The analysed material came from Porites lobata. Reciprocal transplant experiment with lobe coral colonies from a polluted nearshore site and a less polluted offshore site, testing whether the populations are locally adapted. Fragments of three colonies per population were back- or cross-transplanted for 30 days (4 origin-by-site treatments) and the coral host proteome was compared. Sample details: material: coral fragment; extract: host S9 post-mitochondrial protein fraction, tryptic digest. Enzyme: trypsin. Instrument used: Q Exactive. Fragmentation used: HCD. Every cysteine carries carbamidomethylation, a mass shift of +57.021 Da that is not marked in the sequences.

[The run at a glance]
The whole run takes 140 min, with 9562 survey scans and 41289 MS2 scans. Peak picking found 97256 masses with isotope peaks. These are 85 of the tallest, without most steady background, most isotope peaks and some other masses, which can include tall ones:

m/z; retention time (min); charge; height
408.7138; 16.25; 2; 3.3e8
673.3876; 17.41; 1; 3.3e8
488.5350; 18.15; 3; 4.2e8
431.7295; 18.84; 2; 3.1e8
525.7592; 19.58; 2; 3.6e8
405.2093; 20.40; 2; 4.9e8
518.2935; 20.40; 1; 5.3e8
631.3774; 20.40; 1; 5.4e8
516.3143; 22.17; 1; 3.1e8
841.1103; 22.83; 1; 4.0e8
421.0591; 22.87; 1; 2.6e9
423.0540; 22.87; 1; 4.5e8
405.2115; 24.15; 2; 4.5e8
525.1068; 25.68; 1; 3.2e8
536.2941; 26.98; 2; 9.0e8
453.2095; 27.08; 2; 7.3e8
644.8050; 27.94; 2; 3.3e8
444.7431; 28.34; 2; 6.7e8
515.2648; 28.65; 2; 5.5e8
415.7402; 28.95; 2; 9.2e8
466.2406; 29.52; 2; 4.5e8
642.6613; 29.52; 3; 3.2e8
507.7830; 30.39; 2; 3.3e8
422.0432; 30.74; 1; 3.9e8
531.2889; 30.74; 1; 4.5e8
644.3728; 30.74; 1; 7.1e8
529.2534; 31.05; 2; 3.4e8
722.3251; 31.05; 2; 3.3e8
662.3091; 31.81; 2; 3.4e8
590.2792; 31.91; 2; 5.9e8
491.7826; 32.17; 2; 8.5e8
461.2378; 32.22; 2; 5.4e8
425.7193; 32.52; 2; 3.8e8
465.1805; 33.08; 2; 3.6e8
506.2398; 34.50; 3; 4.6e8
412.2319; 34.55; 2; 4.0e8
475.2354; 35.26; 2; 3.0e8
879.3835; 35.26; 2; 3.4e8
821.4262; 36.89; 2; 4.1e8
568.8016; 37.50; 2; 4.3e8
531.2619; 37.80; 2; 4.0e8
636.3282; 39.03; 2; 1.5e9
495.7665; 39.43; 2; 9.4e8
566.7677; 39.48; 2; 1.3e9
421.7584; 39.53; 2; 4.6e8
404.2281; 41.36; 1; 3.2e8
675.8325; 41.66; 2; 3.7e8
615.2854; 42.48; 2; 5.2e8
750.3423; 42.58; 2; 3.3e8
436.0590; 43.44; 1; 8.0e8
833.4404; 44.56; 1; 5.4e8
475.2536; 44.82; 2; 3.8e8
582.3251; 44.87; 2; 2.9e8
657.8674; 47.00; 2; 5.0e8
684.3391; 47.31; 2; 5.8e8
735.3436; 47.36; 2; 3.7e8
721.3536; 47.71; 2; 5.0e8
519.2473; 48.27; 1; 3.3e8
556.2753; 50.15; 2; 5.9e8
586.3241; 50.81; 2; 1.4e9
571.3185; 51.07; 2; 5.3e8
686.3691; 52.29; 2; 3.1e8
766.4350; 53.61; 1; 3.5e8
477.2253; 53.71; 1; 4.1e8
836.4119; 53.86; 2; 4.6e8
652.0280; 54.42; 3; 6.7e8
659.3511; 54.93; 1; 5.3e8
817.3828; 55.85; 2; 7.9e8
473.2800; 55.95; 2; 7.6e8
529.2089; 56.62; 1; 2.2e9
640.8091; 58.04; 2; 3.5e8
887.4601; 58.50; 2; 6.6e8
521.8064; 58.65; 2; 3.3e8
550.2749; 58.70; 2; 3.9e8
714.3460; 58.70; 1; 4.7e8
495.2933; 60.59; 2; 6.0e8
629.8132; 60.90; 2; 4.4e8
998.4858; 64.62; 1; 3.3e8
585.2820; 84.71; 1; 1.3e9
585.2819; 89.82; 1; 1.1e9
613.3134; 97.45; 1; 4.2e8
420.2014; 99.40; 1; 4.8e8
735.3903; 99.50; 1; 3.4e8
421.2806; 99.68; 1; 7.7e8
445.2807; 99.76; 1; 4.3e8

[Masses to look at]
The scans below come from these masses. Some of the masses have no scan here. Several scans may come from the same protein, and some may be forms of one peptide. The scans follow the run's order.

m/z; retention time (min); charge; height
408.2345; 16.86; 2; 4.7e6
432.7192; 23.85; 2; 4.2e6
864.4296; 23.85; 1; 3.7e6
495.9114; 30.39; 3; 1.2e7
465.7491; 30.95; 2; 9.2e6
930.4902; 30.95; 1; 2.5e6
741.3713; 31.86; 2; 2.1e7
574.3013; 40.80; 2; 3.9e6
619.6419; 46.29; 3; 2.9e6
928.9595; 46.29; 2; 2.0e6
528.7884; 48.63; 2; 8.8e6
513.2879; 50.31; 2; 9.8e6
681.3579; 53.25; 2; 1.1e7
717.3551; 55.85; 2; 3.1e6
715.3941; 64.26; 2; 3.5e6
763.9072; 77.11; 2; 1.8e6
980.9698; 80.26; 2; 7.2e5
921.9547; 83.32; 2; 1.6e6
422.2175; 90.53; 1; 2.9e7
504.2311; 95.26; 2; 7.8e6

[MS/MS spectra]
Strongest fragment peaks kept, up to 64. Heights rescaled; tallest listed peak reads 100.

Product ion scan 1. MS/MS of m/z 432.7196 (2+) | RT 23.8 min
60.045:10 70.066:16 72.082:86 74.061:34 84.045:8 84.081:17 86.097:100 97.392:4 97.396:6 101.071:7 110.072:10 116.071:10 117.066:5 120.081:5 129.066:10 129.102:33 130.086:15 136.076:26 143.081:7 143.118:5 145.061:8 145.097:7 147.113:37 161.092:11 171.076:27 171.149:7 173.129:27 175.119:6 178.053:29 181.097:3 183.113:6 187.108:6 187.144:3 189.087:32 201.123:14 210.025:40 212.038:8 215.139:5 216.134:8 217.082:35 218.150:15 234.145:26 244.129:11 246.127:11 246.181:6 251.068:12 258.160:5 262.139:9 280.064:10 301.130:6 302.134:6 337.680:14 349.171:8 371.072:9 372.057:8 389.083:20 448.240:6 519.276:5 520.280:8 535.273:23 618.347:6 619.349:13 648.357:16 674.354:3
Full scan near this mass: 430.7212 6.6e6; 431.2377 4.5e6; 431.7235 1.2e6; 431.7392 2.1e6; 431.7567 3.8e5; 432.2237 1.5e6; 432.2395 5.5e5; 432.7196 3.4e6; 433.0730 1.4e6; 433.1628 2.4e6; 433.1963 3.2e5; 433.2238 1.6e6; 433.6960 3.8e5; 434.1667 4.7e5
Interpretation: TDISVDSK (near certain, 99%)
Protein: ADF-H domain-containing protein (PLOB_00006781, A0ABN8QHF5)
Interpreted peaks:
86.10,Imm-L/I
72.08,Imm-V
147.11,y1
217.08,b2
74.06,a1
129.10,y1-18
189.09,a2
173.13,int. IS-28
234.15,y2
535.27,y5
84.08,Imm-K-17
648.36,y6
130.09,y1-17
201.12,int. IS
60.05,Imm-S
349.17,y3
216.13,y2-18
448.24,y4
302.13,int. SVD
183.11,int. IS-18
187.11,int. SV

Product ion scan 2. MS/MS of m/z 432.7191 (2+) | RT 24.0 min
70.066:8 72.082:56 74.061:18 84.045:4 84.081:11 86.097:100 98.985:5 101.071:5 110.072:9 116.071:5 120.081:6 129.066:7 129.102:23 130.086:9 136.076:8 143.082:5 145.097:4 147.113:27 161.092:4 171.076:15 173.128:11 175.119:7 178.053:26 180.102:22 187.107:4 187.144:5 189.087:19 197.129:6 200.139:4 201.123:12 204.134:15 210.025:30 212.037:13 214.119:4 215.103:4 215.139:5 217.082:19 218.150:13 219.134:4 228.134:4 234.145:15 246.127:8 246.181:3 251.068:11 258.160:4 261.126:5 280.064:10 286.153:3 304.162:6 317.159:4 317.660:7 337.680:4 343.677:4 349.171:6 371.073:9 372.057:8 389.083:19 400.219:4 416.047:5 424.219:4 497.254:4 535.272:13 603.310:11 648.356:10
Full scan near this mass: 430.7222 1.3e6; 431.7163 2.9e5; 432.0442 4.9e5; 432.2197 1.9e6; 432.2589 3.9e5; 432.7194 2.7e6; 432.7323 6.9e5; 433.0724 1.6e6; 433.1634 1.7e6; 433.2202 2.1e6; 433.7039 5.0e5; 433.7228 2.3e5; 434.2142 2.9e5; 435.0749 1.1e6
The same precursor as scan 1 and at about the same time. Recurring here: that scan's b2, y1, y2, y3, y5 and y6.
Interpretation: TDISVDSK (near certain, 99%)
Protein: ADF-H domain-containing protein (PLOB_00006781, A0ABN8QHF5)
Interpreted peaks:
86.10,Imm-L/I
72.08,Imm-V
147.11,y1
129.10,y1-18
217.08,b2
189.09,a2
74.06,a1
234.15,y2
535.27,y5
84.08,Imm-K-17
648.36,y6
130.09,y1-17
349.17,y3

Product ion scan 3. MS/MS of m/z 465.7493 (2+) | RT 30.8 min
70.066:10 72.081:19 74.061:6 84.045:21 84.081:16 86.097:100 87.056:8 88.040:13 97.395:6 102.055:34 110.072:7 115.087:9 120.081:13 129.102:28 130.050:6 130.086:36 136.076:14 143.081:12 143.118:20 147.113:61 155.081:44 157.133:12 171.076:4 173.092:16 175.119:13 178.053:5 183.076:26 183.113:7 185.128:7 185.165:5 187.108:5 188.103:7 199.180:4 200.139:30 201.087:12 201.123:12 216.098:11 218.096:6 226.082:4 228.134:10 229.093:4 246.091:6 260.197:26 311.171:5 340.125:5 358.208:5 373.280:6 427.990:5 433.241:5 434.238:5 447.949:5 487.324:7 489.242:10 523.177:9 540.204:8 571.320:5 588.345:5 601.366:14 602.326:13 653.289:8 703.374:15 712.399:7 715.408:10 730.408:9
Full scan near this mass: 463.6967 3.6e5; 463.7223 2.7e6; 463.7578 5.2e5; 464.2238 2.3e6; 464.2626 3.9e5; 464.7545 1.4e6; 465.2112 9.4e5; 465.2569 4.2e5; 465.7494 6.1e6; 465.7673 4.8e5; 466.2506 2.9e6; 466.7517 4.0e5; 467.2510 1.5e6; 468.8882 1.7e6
Interpretation: EAENNLLK (near certain, 98%)
Protein: Gamma-interferon-inducible lysosomal thiol reductase (PLOB_00018615, A0ABN8RGA4)
Interpreted peaks:
86.10,Imm-L/I
147.11,y1
130.09,y1-17
102.06,a1
200.14,int. NL-28
129.10,y1-18
260.20,y2
183.08,b2-18
84.05,Imm-E-18
84.08,Imm-K-17
173.09,a2
601.37,y5
201.09,b2
228.13,int. NL
730.41,y6
87.06,Imm-N
540.20,b5-18
653.29,b6-18
487.32,y4
712.40,y6-18
373.28,y3
229.09,int. NN

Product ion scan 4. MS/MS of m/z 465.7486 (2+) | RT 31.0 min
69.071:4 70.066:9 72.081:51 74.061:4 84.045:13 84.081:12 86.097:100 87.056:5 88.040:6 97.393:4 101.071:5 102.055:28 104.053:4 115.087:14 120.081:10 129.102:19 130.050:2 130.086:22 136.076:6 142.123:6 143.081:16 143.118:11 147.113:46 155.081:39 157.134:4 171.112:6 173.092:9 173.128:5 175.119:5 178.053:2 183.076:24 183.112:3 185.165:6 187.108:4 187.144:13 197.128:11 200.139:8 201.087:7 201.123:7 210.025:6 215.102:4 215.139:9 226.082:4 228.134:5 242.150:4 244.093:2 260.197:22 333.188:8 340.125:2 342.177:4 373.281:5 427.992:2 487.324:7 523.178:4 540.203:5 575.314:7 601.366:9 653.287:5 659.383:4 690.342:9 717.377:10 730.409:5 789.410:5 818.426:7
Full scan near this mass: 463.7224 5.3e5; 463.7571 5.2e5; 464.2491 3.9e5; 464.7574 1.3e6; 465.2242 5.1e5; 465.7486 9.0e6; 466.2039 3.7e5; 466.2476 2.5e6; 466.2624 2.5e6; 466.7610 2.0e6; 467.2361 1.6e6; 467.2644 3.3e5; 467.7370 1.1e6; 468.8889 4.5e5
The same precursor as scan 3 and at about the same time. Recurring here: that scan's b2, y1, y2, y3, y4, y5 and y6.
Interpretation: EAENNLLK (very likely, 95%)
Protein: Gamma-interferon-inducible lysosomal thiol reductase (PLOB_00018615, A0ABN8RGA4)
Interpreted peaks:
86.10,Imm-L/I
147.11,y1
102.06,a1
183.08,b2-18
260.20,y2
130.09,y1-17
129.10,y1-18
84.05,Imm-E-18
84.08,Imm-K-17
601.37,y5
173.09,a2
200.14,int. NL-28
487.32,y4
201.09,b2
730.41,y6
87.06,Imm-N
228.13,int. NL
373.28,y3
540.20,b5-18
653.29,b6-18
342.18,int. NNL
226.08,int. EN-18
244.09,int. EN

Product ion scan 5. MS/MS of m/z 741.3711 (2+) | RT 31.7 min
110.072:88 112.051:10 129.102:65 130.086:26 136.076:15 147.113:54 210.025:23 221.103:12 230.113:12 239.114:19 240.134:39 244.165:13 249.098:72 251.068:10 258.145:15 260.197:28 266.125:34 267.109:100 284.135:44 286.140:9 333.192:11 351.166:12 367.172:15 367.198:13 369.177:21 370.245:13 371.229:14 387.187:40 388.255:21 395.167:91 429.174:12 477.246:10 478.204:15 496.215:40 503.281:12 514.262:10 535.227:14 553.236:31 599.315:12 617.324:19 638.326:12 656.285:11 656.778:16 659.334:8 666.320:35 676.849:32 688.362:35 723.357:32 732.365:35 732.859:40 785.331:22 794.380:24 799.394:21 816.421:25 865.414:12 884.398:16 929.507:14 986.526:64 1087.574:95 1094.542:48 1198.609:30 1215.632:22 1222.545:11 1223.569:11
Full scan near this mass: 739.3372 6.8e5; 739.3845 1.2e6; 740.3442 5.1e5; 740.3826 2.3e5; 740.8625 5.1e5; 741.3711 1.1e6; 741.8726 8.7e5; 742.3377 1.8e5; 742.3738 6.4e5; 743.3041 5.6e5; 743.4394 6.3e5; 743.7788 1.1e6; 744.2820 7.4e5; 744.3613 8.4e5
Interpretation: (+42.01)-SHQTGIQANDQLK (near certain, 99%)
Protein: ADF-H domain-containing protein (PLOB_00006781, A0ABN8QHF5)
Interpreted peaks:
267.11,b2
1087.57,y10
395.17,b3
110.07,Imm-H
249.10,b2-18
129.10,y1-18
986.53,y9
147.11,y1
496.22,b4
732.86,precursor-17^2
688.36,y6
732.37,precursor-18^2
666.32,b6
266.13,int. HQ
676.85,y12^2
553.24,b5
1198.61,y11-17
260.20,y2
130.09,y1-17
816.42,y7
794.38,b7
1215.63,y11
388.26,y3
799.39,y7-17
617.32,y5
239.11,a2
367.17,a3
478.20,b4-18
535.23,b5-18
929.51,y8
371.23,y3-17
370.25,y3-18
503.28,y4
599.32,y5-18
230.11,int. QT
429.17,int. QAND
865.41,b8
638.33,a6
1222.55,b11

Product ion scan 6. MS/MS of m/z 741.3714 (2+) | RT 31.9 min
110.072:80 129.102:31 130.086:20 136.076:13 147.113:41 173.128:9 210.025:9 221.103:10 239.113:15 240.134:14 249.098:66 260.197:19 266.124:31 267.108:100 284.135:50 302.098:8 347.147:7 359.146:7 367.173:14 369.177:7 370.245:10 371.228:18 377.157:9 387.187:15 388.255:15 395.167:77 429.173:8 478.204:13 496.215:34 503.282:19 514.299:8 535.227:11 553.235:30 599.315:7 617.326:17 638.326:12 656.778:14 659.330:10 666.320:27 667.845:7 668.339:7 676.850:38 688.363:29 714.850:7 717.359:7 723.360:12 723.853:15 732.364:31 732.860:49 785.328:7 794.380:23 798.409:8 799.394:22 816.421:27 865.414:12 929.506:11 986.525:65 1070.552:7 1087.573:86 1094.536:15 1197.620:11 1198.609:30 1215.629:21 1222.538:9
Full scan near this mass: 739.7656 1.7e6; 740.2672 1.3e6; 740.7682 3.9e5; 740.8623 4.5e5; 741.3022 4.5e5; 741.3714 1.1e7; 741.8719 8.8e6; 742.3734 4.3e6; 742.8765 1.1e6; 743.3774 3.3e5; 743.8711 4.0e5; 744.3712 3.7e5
Same precursor as scan 5 and at about the same time. Recurring here: that scan's y5, y6, y7, y8, y9, y10, y11 and y12^2.
Interpretation: (+42.01)-SHQTGIQANDQLK (near certain, 99%)
Protein: ADF-H domain-containing protein (PLOB_00006781, A0ABN8QHF5)
Interpreted peaks:
267.11,b2
1087.57,y10
110.07,Imm-H
395.17,b3
249.10,b2-18
986.53,y9
732.86,precursor-17^2
147.11,y1
676.85,y12^2
496.22,b4
732.36,precursor-18^2
266.12,int. HQ
129.10,y1-18
553.24,b5
1198.61,y11-17
688.36,y6
816.42,y7
666.32,b6
794.38,b7
799.39,y7-17
1215.63,y11
130.09,y1-17
503.28,y4
260.20,y2
371.23,y3-17
617.33,y5
388.26,y3
239.11,a2
367.17,a3
478.20,b4-18
638.33,a6
865.41,b8
929.51,y8
535.23,b5-18
1197.62,y11-18
370.25,y3-18
1222.54,b11
377.16,b3-18
429.17,int. QAND
798.41,y7-18
668.34,y12-17^2
1070.55,y10-17
599.32,y5-18
667.85,y12-18^2

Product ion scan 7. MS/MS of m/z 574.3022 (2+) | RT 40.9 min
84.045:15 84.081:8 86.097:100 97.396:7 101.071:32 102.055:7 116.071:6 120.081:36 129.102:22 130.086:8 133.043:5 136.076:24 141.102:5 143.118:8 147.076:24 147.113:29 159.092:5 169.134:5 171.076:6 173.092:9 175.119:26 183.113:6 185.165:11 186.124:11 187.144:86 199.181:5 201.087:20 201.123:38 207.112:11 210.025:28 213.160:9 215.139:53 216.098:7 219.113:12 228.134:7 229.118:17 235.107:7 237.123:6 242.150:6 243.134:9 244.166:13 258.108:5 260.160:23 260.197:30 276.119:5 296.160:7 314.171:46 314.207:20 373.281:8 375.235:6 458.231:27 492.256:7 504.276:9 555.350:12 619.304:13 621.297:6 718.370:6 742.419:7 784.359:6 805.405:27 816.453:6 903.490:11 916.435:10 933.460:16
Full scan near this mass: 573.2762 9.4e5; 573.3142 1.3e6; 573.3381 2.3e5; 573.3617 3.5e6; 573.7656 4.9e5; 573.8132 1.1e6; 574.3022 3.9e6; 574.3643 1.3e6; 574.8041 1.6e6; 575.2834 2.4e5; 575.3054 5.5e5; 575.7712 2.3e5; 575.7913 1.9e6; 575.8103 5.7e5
Interpretation: TLQSVDESLR (near certain, 99%)
Protein: NADP-dependent oxidoreductase domain-containing protein (PLOB_00022330, A0ABN8RQH7)
Interpreted peaks:
86.10,Imm-L/I
187.14,a2
215.14,b2
101.07,Imm-Q
458.23,y8-18^2
805.41,y7
175.12,y1
933.46,y8
84.05,Imm-E-18
619.30,y5
916.44,y8-17
504.28,y4
102.06,Imm-E
718.37,y6
375.24,y3

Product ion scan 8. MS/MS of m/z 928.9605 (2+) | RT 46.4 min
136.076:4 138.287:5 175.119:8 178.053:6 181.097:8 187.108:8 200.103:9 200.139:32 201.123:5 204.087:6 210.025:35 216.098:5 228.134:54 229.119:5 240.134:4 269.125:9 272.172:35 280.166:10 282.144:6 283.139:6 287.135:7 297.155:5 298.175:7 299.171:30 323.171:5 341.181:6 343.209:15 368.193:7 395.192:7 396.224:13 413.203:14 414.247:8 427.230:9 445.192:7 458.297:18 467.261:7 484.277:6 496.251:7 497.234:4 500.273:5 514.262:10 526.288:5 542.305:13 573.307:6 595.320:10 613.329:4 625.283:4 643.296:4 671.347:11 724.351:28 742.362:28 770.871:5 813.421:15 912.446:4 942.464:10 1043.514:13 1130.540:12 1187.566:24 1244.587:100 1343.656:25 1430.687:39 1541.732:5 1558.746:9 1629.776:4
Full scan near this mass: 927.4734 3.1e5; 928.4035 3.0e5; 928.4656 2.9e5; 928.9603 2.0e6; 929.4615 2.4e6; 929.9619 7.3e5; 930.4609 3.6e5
Interpretation: NLAQSVGGSTEAAEQAAPR (near certain, 99%)
Protein: peptidyl-tRNA hydrolase (PLOB_00020279, A0ABN8RHJ5)
Interpreted peaks:
1244.59,y13
228.13,b2
1430.69,y15
272.17,y2
200.14,a2
299.17,b3
1343.66,y14
1187.57,y12
343.21,y3
813.42,y8
542.31,y5
1043.51,y10
1130.54,y11
671.35,y6
514.26,b5
942.46,y9
595.32,b6-18
427.23,b4
1558.75,y16
269.13,int. AQS-18
200.10,int. AQ
175.12,y1
414.25,y4
187.11,int. SV
496.25,b5-18
368.19,int. QAAP
287.14,int. AQS
282.14,b3-17
216.10,int. QS
1541.73,y16-17
770.87,y16-18^2
613.33,b6
1629.78,y17
497.23,b5-17
240.13,int. AAP

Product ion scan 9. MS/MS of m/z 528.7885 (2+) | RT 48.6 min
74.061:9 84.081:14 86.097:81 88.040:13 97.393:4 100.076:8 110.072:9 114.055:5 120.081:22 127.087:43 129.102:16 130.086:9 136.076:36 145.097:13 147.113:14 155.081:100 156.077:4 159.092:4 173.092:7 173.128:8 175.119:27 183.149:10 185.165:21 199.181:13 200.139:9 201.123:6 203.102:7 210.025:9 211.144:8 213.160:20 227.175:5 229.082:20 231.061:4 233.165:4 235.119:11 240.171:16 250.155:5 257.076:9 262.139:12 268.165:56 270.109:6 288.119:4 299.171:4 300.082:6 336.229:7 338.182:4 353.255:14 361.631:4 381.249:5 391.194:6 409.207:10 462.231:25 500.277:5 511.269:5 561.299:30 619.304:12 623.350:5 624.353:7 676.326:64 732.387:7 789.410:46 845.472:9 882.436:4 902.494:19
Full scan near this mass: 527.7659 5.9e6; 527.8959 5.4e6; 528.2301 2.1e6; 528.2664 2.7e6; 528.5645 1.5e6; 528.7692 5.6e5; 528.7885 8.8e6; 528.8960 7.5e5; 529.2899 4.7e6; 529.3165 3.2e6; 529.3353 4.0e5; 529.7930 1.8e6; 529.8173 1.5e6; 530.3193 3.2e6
Interpretation: GPLLDVATDR (near certain, 99%)
Protein: ADF-H domain-containing protein (PLOB_00006781, A0ABN8QHF5)
Interpreted peaks:
155.08,b2
86.10,Imm-L/I
676.33,y6
268.17,b3
789.41,y7
127.09,a2
561.30,y5
175.12,y1
462.23,y4
902.49,y8
240.17,a3
353.26,a4
88.04,Imm-D
145.10,int. AT-28
199.18,int. LL-28
183.15,int. PL-28
74.06,Imm-T
211.14,int. PL
173.09,int. AT
270.11,int. ATD-18
391.19,y3
227.18,int. LL
500.28,y9^2
381.25,b4
250.16,b3-18
288.12,int. ATD

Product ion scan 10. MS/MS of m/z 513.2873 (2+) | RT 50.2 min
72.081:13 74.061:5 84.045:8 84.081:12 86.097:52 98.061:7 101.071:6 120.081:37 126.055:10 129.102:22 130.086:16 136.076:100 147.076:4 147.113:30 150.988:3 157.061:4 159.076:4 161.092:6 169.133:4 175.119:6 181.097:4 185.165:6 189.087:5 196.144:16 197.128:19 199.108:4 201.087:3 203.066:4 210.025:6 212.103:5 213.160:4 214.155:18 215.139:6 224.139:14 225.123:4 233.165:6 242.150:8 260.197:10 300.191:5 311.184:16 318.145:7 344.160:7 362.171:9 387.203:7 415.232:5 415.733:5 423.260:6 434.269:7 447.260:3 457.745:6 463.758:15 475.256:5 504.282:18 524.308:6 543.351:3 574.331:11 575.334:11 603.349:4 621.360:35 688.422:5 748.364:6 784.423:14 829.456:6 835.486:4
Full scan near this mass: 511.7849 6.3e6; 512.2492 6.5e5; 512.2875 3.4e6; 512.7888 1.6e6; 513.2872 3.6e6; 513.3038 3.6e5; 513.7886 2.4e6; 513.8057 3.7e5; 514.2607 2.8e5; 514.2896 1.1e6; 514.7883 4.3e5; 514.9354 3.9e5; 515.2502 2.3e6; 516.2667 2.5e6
Interpretation: QLYPTYLK (near certain, 99%)
Protein: Gamma-interferon-inducible lysosomal thiol reductase (PLOB_00018615, A0ABN8RGA4)
Interpreted peaks:
136.08,Imm-Y
86.10,Imm-L/I
621.36,y5
147.11,y1
129.10,y1-18
504.28,precursor-18^2
214.16,a2
130.09,y1-17
311.18,y5^2
224.14,b2-18
784.42,y6
84.08,Imm-K-17
260.20,y2
362.17,int. YPT
84.05,Imm-Q-17
242.15,b2
387.20,b3-18
344.16,int. YPT-18
524.31,y4
423.26,y3
101.07,a1
748.36,b6-18
475.26,int. LYPT
74.06,Imm-T
199.11,int. PT
181.10,int. PT-18
225.12,b2-17
603.35,y5-18

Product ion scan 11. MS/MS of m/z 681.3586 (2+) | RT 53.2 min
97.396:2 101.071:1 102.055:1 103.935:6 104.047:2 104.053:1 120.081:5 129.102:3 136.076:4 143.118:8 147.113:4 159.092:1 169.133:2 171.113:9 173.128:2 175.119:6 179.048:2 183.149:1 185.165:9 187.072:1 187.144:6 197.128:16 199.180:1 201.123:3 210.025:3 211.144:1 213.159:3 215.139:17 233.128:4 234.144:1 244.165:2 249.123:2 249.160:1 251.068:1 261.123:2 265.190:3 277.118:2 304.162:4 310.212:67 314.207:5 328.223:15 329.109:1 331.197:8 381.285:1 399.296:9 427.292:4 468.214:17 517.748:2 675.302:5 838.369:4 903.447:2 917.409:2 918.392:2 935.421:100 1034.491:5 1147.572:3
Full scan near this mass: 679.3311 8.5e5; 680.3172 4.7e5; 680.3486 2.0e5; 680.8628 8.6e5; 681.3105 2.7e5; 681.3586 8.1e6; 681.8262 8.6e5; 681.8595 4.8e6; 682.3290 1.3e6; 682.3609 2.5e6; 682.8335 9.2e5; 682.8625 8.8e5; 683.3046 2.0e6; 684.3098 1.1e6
Interpretation: LTLVPYGNAEER (near certain, 99%)
Protein: Gamma-interferon-inducible lysosomal thiol reductase (PLOB_00018615, A0ABN8RGA4)
Interpreted peaks:
935.42,y8
310.21,b3-18
468.21,y8^2
215.14,b2
197.13,b2-18
328.22,b3
185.17,int. LV-28
399.30,a4
187.14,a2
175.12,y1
675.30,y6
1034.49,y9
314.21,int. TLV
136.08,Imm-Y
838.37,y7
304.16,y2
427.29,b4
233.13,int. PY-28
1147.57,y10
213.16,int. LV
918.39,y8-17
517.75,y9^2
917.41,y8-18
261.12,int. PY
102.06,Imm-E

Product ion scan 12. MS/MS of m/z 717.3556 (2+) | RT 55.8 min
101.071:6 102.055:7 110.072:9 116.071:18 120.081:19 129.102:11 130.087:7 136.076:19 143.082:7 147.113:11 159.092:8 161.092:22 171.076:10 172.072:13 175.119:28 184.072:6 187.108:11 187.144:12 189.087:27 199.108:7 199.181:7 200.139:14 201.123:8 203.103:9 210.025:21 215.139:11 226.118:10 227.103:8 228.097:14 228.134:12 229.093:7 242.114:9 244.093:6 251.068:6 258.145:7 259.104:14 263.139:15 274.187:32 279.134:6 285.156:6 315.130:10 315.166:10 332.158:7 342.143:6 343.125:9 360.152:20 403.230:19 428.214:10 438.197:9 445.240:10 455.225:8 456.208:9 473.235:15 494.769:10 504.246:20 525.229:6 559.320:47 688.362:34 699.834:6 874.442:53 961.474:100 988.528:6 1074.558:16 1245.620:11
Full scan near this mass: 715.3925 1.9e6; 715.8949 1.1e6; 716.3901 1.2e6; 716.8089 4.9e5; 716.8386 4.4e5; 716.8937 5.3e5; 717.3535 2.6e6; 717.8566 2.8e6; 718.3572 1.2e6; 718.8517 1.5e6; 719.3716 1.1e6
Interpretation: TSGNLSWEGVEVR (near certain, 99%)
Protein: NADP-dependent oxidoreductase domain-containing protein (PLOB_00022330, A0ABN8RQH7)
Interpreted peaks:
961.47,y8
874.44,y7
559.32,y5
688.36,y6
274.19,y2
175.12,y1
189.09,b2
161.09,a2
360.15,b4
403.23,y3
1074.56,y9
473.24,b5
200.14,int. NL-28
228.10,b3-18
259.10,int. SGN
172.07,int. GN
228.13,int. NL
1245.62,y11
171.08,b2-18
315.17,int. NLS
445.24,a5
343.13,b4-17
456.21,b5-17
455.23,b5-18
201.12,int. LS
159.09,Imm-W
102.06,Imm-E
332.16,a4
285.16,int. GNL
342.14,b4-18

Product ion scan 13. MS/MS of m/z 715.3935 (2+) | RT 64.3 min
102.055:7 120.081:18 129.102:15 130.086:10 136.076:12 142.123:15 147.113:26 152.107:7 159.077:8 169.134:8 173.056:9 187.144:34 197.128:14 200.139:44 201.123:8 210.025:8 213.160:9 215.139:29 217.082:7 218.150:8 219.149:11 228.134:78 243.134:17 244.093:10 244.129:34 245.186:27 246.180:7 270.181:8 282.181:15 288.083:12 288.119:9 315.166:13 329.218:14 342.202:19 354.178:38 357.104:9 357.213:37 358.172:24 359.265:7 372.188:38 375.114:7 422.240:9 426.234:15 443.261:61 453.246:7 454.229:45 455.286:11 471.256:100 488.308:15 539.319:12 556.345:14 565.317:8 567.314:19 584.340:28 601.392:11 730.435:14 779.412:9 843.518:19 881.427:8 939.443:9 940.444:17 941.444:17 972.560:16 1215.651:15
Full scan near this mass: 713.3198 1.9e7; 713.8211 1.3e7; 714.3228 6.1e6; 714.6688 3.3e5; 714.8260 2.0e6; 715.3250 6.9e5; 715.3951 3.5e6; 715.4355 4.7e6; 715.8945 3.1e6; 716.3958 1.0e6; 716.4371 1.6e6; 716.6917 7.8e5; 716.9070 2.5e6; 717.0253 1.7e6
Interpretation: LTDQELELELVK (near certain, 99%)
Protein: ADF-H domain-containing protein (PLOB_00006781, A0ABN8QHF5)
Interpreted peaks:
187.14,a2
215.14,b2
147.11,y1
843.52,y7
342.20,int. ELV
972.56,y8
488.31,y4
1215.65,y10
129.10,y1-18
197.13,b2-18
730.44,y6
455.29,int. LELV
601.39,y5
130.09,y1-17
246.18,y2
102.06,Imm-E
359.27,y3

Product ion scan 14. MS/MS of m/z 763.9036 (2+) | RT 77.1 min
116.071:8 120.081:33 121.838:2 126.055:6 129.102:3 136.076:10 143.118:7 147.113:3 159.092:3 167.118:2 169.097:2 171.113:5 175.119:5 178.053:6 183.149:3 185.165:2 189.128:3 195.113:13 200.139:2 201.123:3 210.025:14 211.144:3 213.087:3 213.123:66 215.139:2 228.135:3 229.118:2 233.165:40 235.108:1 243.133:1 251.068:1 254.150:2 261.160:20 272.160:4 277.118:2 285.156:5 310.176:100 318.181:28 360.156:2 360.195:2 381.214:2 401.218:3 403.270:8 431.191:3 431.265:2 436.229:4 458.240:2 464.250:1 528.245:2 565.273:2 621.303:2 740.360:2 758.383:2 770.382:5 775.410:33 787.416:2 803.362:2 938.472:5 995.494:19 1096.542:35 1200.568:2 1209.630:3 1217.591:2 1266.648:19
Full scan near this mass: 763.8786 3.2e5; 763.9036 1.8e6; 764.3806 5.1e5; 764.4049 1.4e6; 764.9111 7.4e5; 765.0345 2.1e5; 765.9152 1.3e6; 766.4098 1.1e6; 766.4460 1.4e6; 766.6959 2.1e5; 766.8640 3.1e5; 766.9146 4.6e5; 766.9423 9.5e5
Interpretation: FIGITGYPLENFR (near certain, 99%)
Protein: NADP-dependent oxidoreductase domain-containing protein (PLOB_00022330, A0ABN8RQH7)
Interpreted peaks:
233.17,a2
1096.54,y9
775.41,y6
120.08,Imm-F
318.18,b3
261.16,b2
1266.65,y11
995.49,y8
136.08,Imm-Y
403.27,a4
143.12,int. IG-28
175.12,y1
938.47,y7
171.11,int. IG
436.23,y3
272.16,int. GIT
211.14,int. PL
183.15,int. PL-28
1209.63,y10
215.14,int. IT
254.15,int. GIT-18
758.38,y6-17
565.27,y4
431.27,b4
243.13,int. LE

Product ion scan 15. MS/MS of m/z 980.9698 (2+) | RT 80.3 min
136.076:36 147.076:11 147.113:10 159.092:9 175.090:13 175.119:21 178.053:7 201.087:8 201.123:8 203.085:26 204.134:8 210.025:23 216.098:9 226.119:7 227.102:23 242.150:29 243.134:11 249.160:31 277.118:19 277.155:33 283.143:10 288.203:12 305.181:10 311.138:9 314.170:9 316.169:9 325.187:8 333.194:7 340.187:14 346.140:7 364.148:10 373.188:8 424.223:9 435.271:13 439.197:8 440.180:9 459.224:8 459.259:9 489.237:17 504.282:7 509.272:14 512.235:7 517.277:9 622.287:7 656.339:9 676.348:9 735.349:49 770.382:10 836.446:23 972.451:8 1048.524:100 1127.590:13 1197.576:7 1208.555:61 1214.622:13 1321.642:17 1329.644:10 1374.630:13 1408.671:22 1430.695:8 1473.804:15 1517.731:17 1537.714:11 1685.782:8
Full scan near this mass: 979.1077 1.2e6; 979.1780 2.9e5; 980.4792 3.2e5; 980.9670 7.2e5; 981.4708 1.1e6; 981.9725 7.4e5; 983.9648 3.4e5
Interpretation: LYFESLCPDCQLFIR (near certain, 99%)
Protein: Gamma-interferon-inducible lysosomal thiol reductase (PLOB_00018615, A0ABN8RGA4)
Interpreted peaks:
1048.52,y8
1208.56,y9
136.08,Imm-Y
277.16,b2
249.16,a2
242.15,int. QL
836.45,y6
1408.67,y11
175.12,y1
277.12,int. FE
1321.64,y10
435.27,y3
288.20,y2
1537.71,y12
364.15,int. FES
283.14,int. YF-28
440.18,int. YFE
424.22,b3
311.14,int. YF
201.12,int. SL
972.45,precursor-17^2
346.14,int. FES-18
622.29,b5-18

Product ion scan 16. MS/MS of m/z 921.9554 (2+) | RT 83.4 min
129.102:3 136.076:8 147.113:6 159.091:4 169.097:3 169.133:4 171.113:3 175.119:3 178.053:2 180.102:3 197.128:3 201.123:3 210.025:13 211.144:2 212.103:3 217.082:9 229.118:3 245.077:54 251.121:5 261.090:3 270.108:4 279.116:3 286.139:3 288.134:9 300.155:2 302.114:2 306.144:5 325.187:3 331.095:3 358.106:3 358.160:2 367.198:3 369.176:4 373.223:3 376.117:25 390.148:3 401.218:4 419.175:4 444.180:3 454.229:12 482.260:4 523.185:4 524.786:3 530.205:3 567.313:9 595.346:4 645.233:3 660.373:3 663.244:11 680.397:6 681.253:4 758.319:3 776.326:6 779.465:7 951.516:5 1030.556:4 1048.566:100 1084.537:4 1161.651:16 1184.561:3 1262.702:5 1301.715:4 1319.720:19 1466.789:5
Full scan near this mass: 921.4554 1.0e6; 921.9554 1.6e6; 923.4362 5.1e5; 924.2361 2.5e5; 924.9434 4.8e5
Interpretation: DEMFGTLPGDVLLSGYK selected as M+1 (near certain, 99%)
Protein: ADF-H domain-containing protein (PLOB_00006781, A0ABN8QHF5)
Interpreted peaks:
1048.57,y10
245.08,b2
376.12,b3
1319.72,y13
1161.65,y11
454.23,y4
663.24,b6-18
217.08,a2
567.31,y5
288.13,int. FGT-18
136.08,Imm-Y
779.47,y7
680.40,y6
776.33,b7-18
147.11,y1
1262.70,y12
306.14,int. FGT
251.12,int. MF-28
1466.79,y14
951.52,y9
482.26,int. PGDVL
1301.72,y13-18
681.25,b6
369.18,int. PGDV
523.19,b4
270.11,int. PGD
595.35,int. PGDVLL
1030.56,y10-18
279.12,int. MF
524.79,y10^2
367.20,y3
129.10,y1-18
201.12,int. LS
358.11,b3-18
261.09,int. EM
211.14,int. LP

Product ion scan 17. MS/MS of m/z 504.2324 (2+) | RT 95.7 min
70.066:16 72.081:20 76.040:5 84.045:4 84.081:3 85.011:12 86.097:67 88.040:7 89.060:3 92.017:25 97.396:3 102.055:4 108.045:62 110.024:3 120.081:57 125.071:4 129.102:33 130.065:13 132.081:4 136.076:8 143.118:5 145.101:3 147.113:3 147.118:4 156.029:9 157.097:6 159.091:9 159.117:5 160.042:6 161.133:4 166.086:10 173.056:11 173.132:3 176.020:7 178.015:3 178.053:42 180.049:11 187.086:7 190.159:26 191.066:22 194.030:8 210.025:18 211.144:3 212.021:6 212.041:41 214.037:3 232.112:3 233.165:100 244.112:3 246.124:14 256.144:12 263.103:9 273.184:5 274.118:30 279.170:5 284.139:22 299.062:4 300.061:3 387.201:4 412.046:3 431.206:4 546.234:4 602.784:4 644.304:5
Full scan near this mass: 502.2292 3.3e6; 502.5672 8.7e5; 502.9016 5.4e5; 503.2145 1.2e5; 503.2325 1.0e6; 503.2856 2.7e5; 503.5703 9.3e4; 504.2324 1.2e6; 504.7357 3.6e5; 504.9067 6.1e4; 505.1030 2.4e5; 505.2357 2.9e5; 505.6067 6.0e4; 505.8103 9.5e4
Interpretation: unassigned

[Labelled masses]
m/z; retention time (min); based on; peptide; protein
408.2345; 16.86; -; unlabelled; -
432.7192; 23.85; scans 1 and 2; TDISVDSK; ADF-H domain-containing protein (A0ABN8QHF5)
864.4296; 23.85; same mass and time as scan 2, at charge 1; TDISVDSK; ADF-H domain-containing protein (A0ABN8QHF5)
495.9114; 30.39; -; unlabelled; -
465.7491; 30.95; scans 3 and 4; EAENNLLK; Gamma-interferon-inducible lysosomal thiol reductase (A0ABN8RGA4)
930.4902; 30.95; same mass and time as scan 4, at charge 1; EAENNLLK; Gamma-interferon-inducible lysosomal thiol reductase (A0ABN8RGA4)
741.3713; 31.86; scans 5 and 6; (+42.01)-SHQTGIQANDQLK; ADF-H domain-containing protein (A0ABN8QHF5)
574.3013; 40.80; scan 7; TLQSVDESLR; NADP-dependent oxidoreductase domain-containing protein (A0ABN8RQH7)
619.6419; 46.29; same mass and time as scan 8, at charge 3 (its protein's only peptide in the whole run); NLAQSVGGSTEAAEQAAPR; peptidyl-tRNA hydrolase (A0ABN8RHJ5) (rests on one peptide)
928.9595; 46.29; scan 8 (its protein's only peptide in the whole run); NLAQSVGGSTEAAEQAAPR; peptidyl-tRNA hydrolase (A0ABN8RHJ5) (rests on one peptide)
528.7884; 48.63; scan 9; GPLLDVATDR; ADF-H domain-containing protein (A0ABN8QHF5)
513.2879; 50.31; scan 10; QLYPTYLK; Gamma-interferon-inducible lysosomal thiol reductase (A0ABN8RGA4)
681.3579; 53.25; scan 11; LTLVPYGNAEER; Gamma-interferon-inducible lysosomal thiol reductase (A0ABN8RGA4)
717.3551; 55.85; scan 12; TSGNLSWEGVEVR; NADP-dependent oxidoreductase domain-containing protein (A0ABN8RQH7)
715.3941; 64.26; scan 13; LTDQELELELVK; ADF-H domain-containing protein (A0ABN8QHF5)
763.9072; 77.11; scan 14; FIGITGYPLENFR; NADP-dependent oxidoreductase domain-containing protein (A0ABN8RQH7)
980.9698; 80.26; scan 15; LYFESLCPDCQLFIR; Gamma-interferon-inducible lysosomal thiol reductase (A0ABN8RGA4)
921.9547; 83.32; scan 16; DEMFGTLPGDVLLSGYK selected as M+1; ADF-H domain-containing protein (A0ABN8QHF5)
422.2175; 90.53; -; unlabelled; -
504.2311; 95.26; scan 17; unlabelled; -

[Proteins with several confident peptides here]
- Scans 1, 2, 5, 6, 9, 13 and 16: 5 peptides of ADF-H domain-containing protein (PLOB_00006781, A0ABN8QHF5). These scans cover residues 2-14, 119-135, 147-158, 164-171 and 278-287 of its 350 residues.
- Scans 3, 4, 10, 11 and 15: 4 peptides of Gamma-interferon-inducible lysosomal thiol reductase (PLOB_00018615, A0ABN8RGA4). These scans cover residues 31-45, 47-54, 61-72 and 191-198 of its 362 residues.
- Scans 7, 12 and 14: 3 peptides of NADP-dependent oxidoreductase domain-containing protein (PLOB_00022330, A0ABN8RQH7). These scans cover residues 121-130, 173-185 and 325-337 of its 356 residues.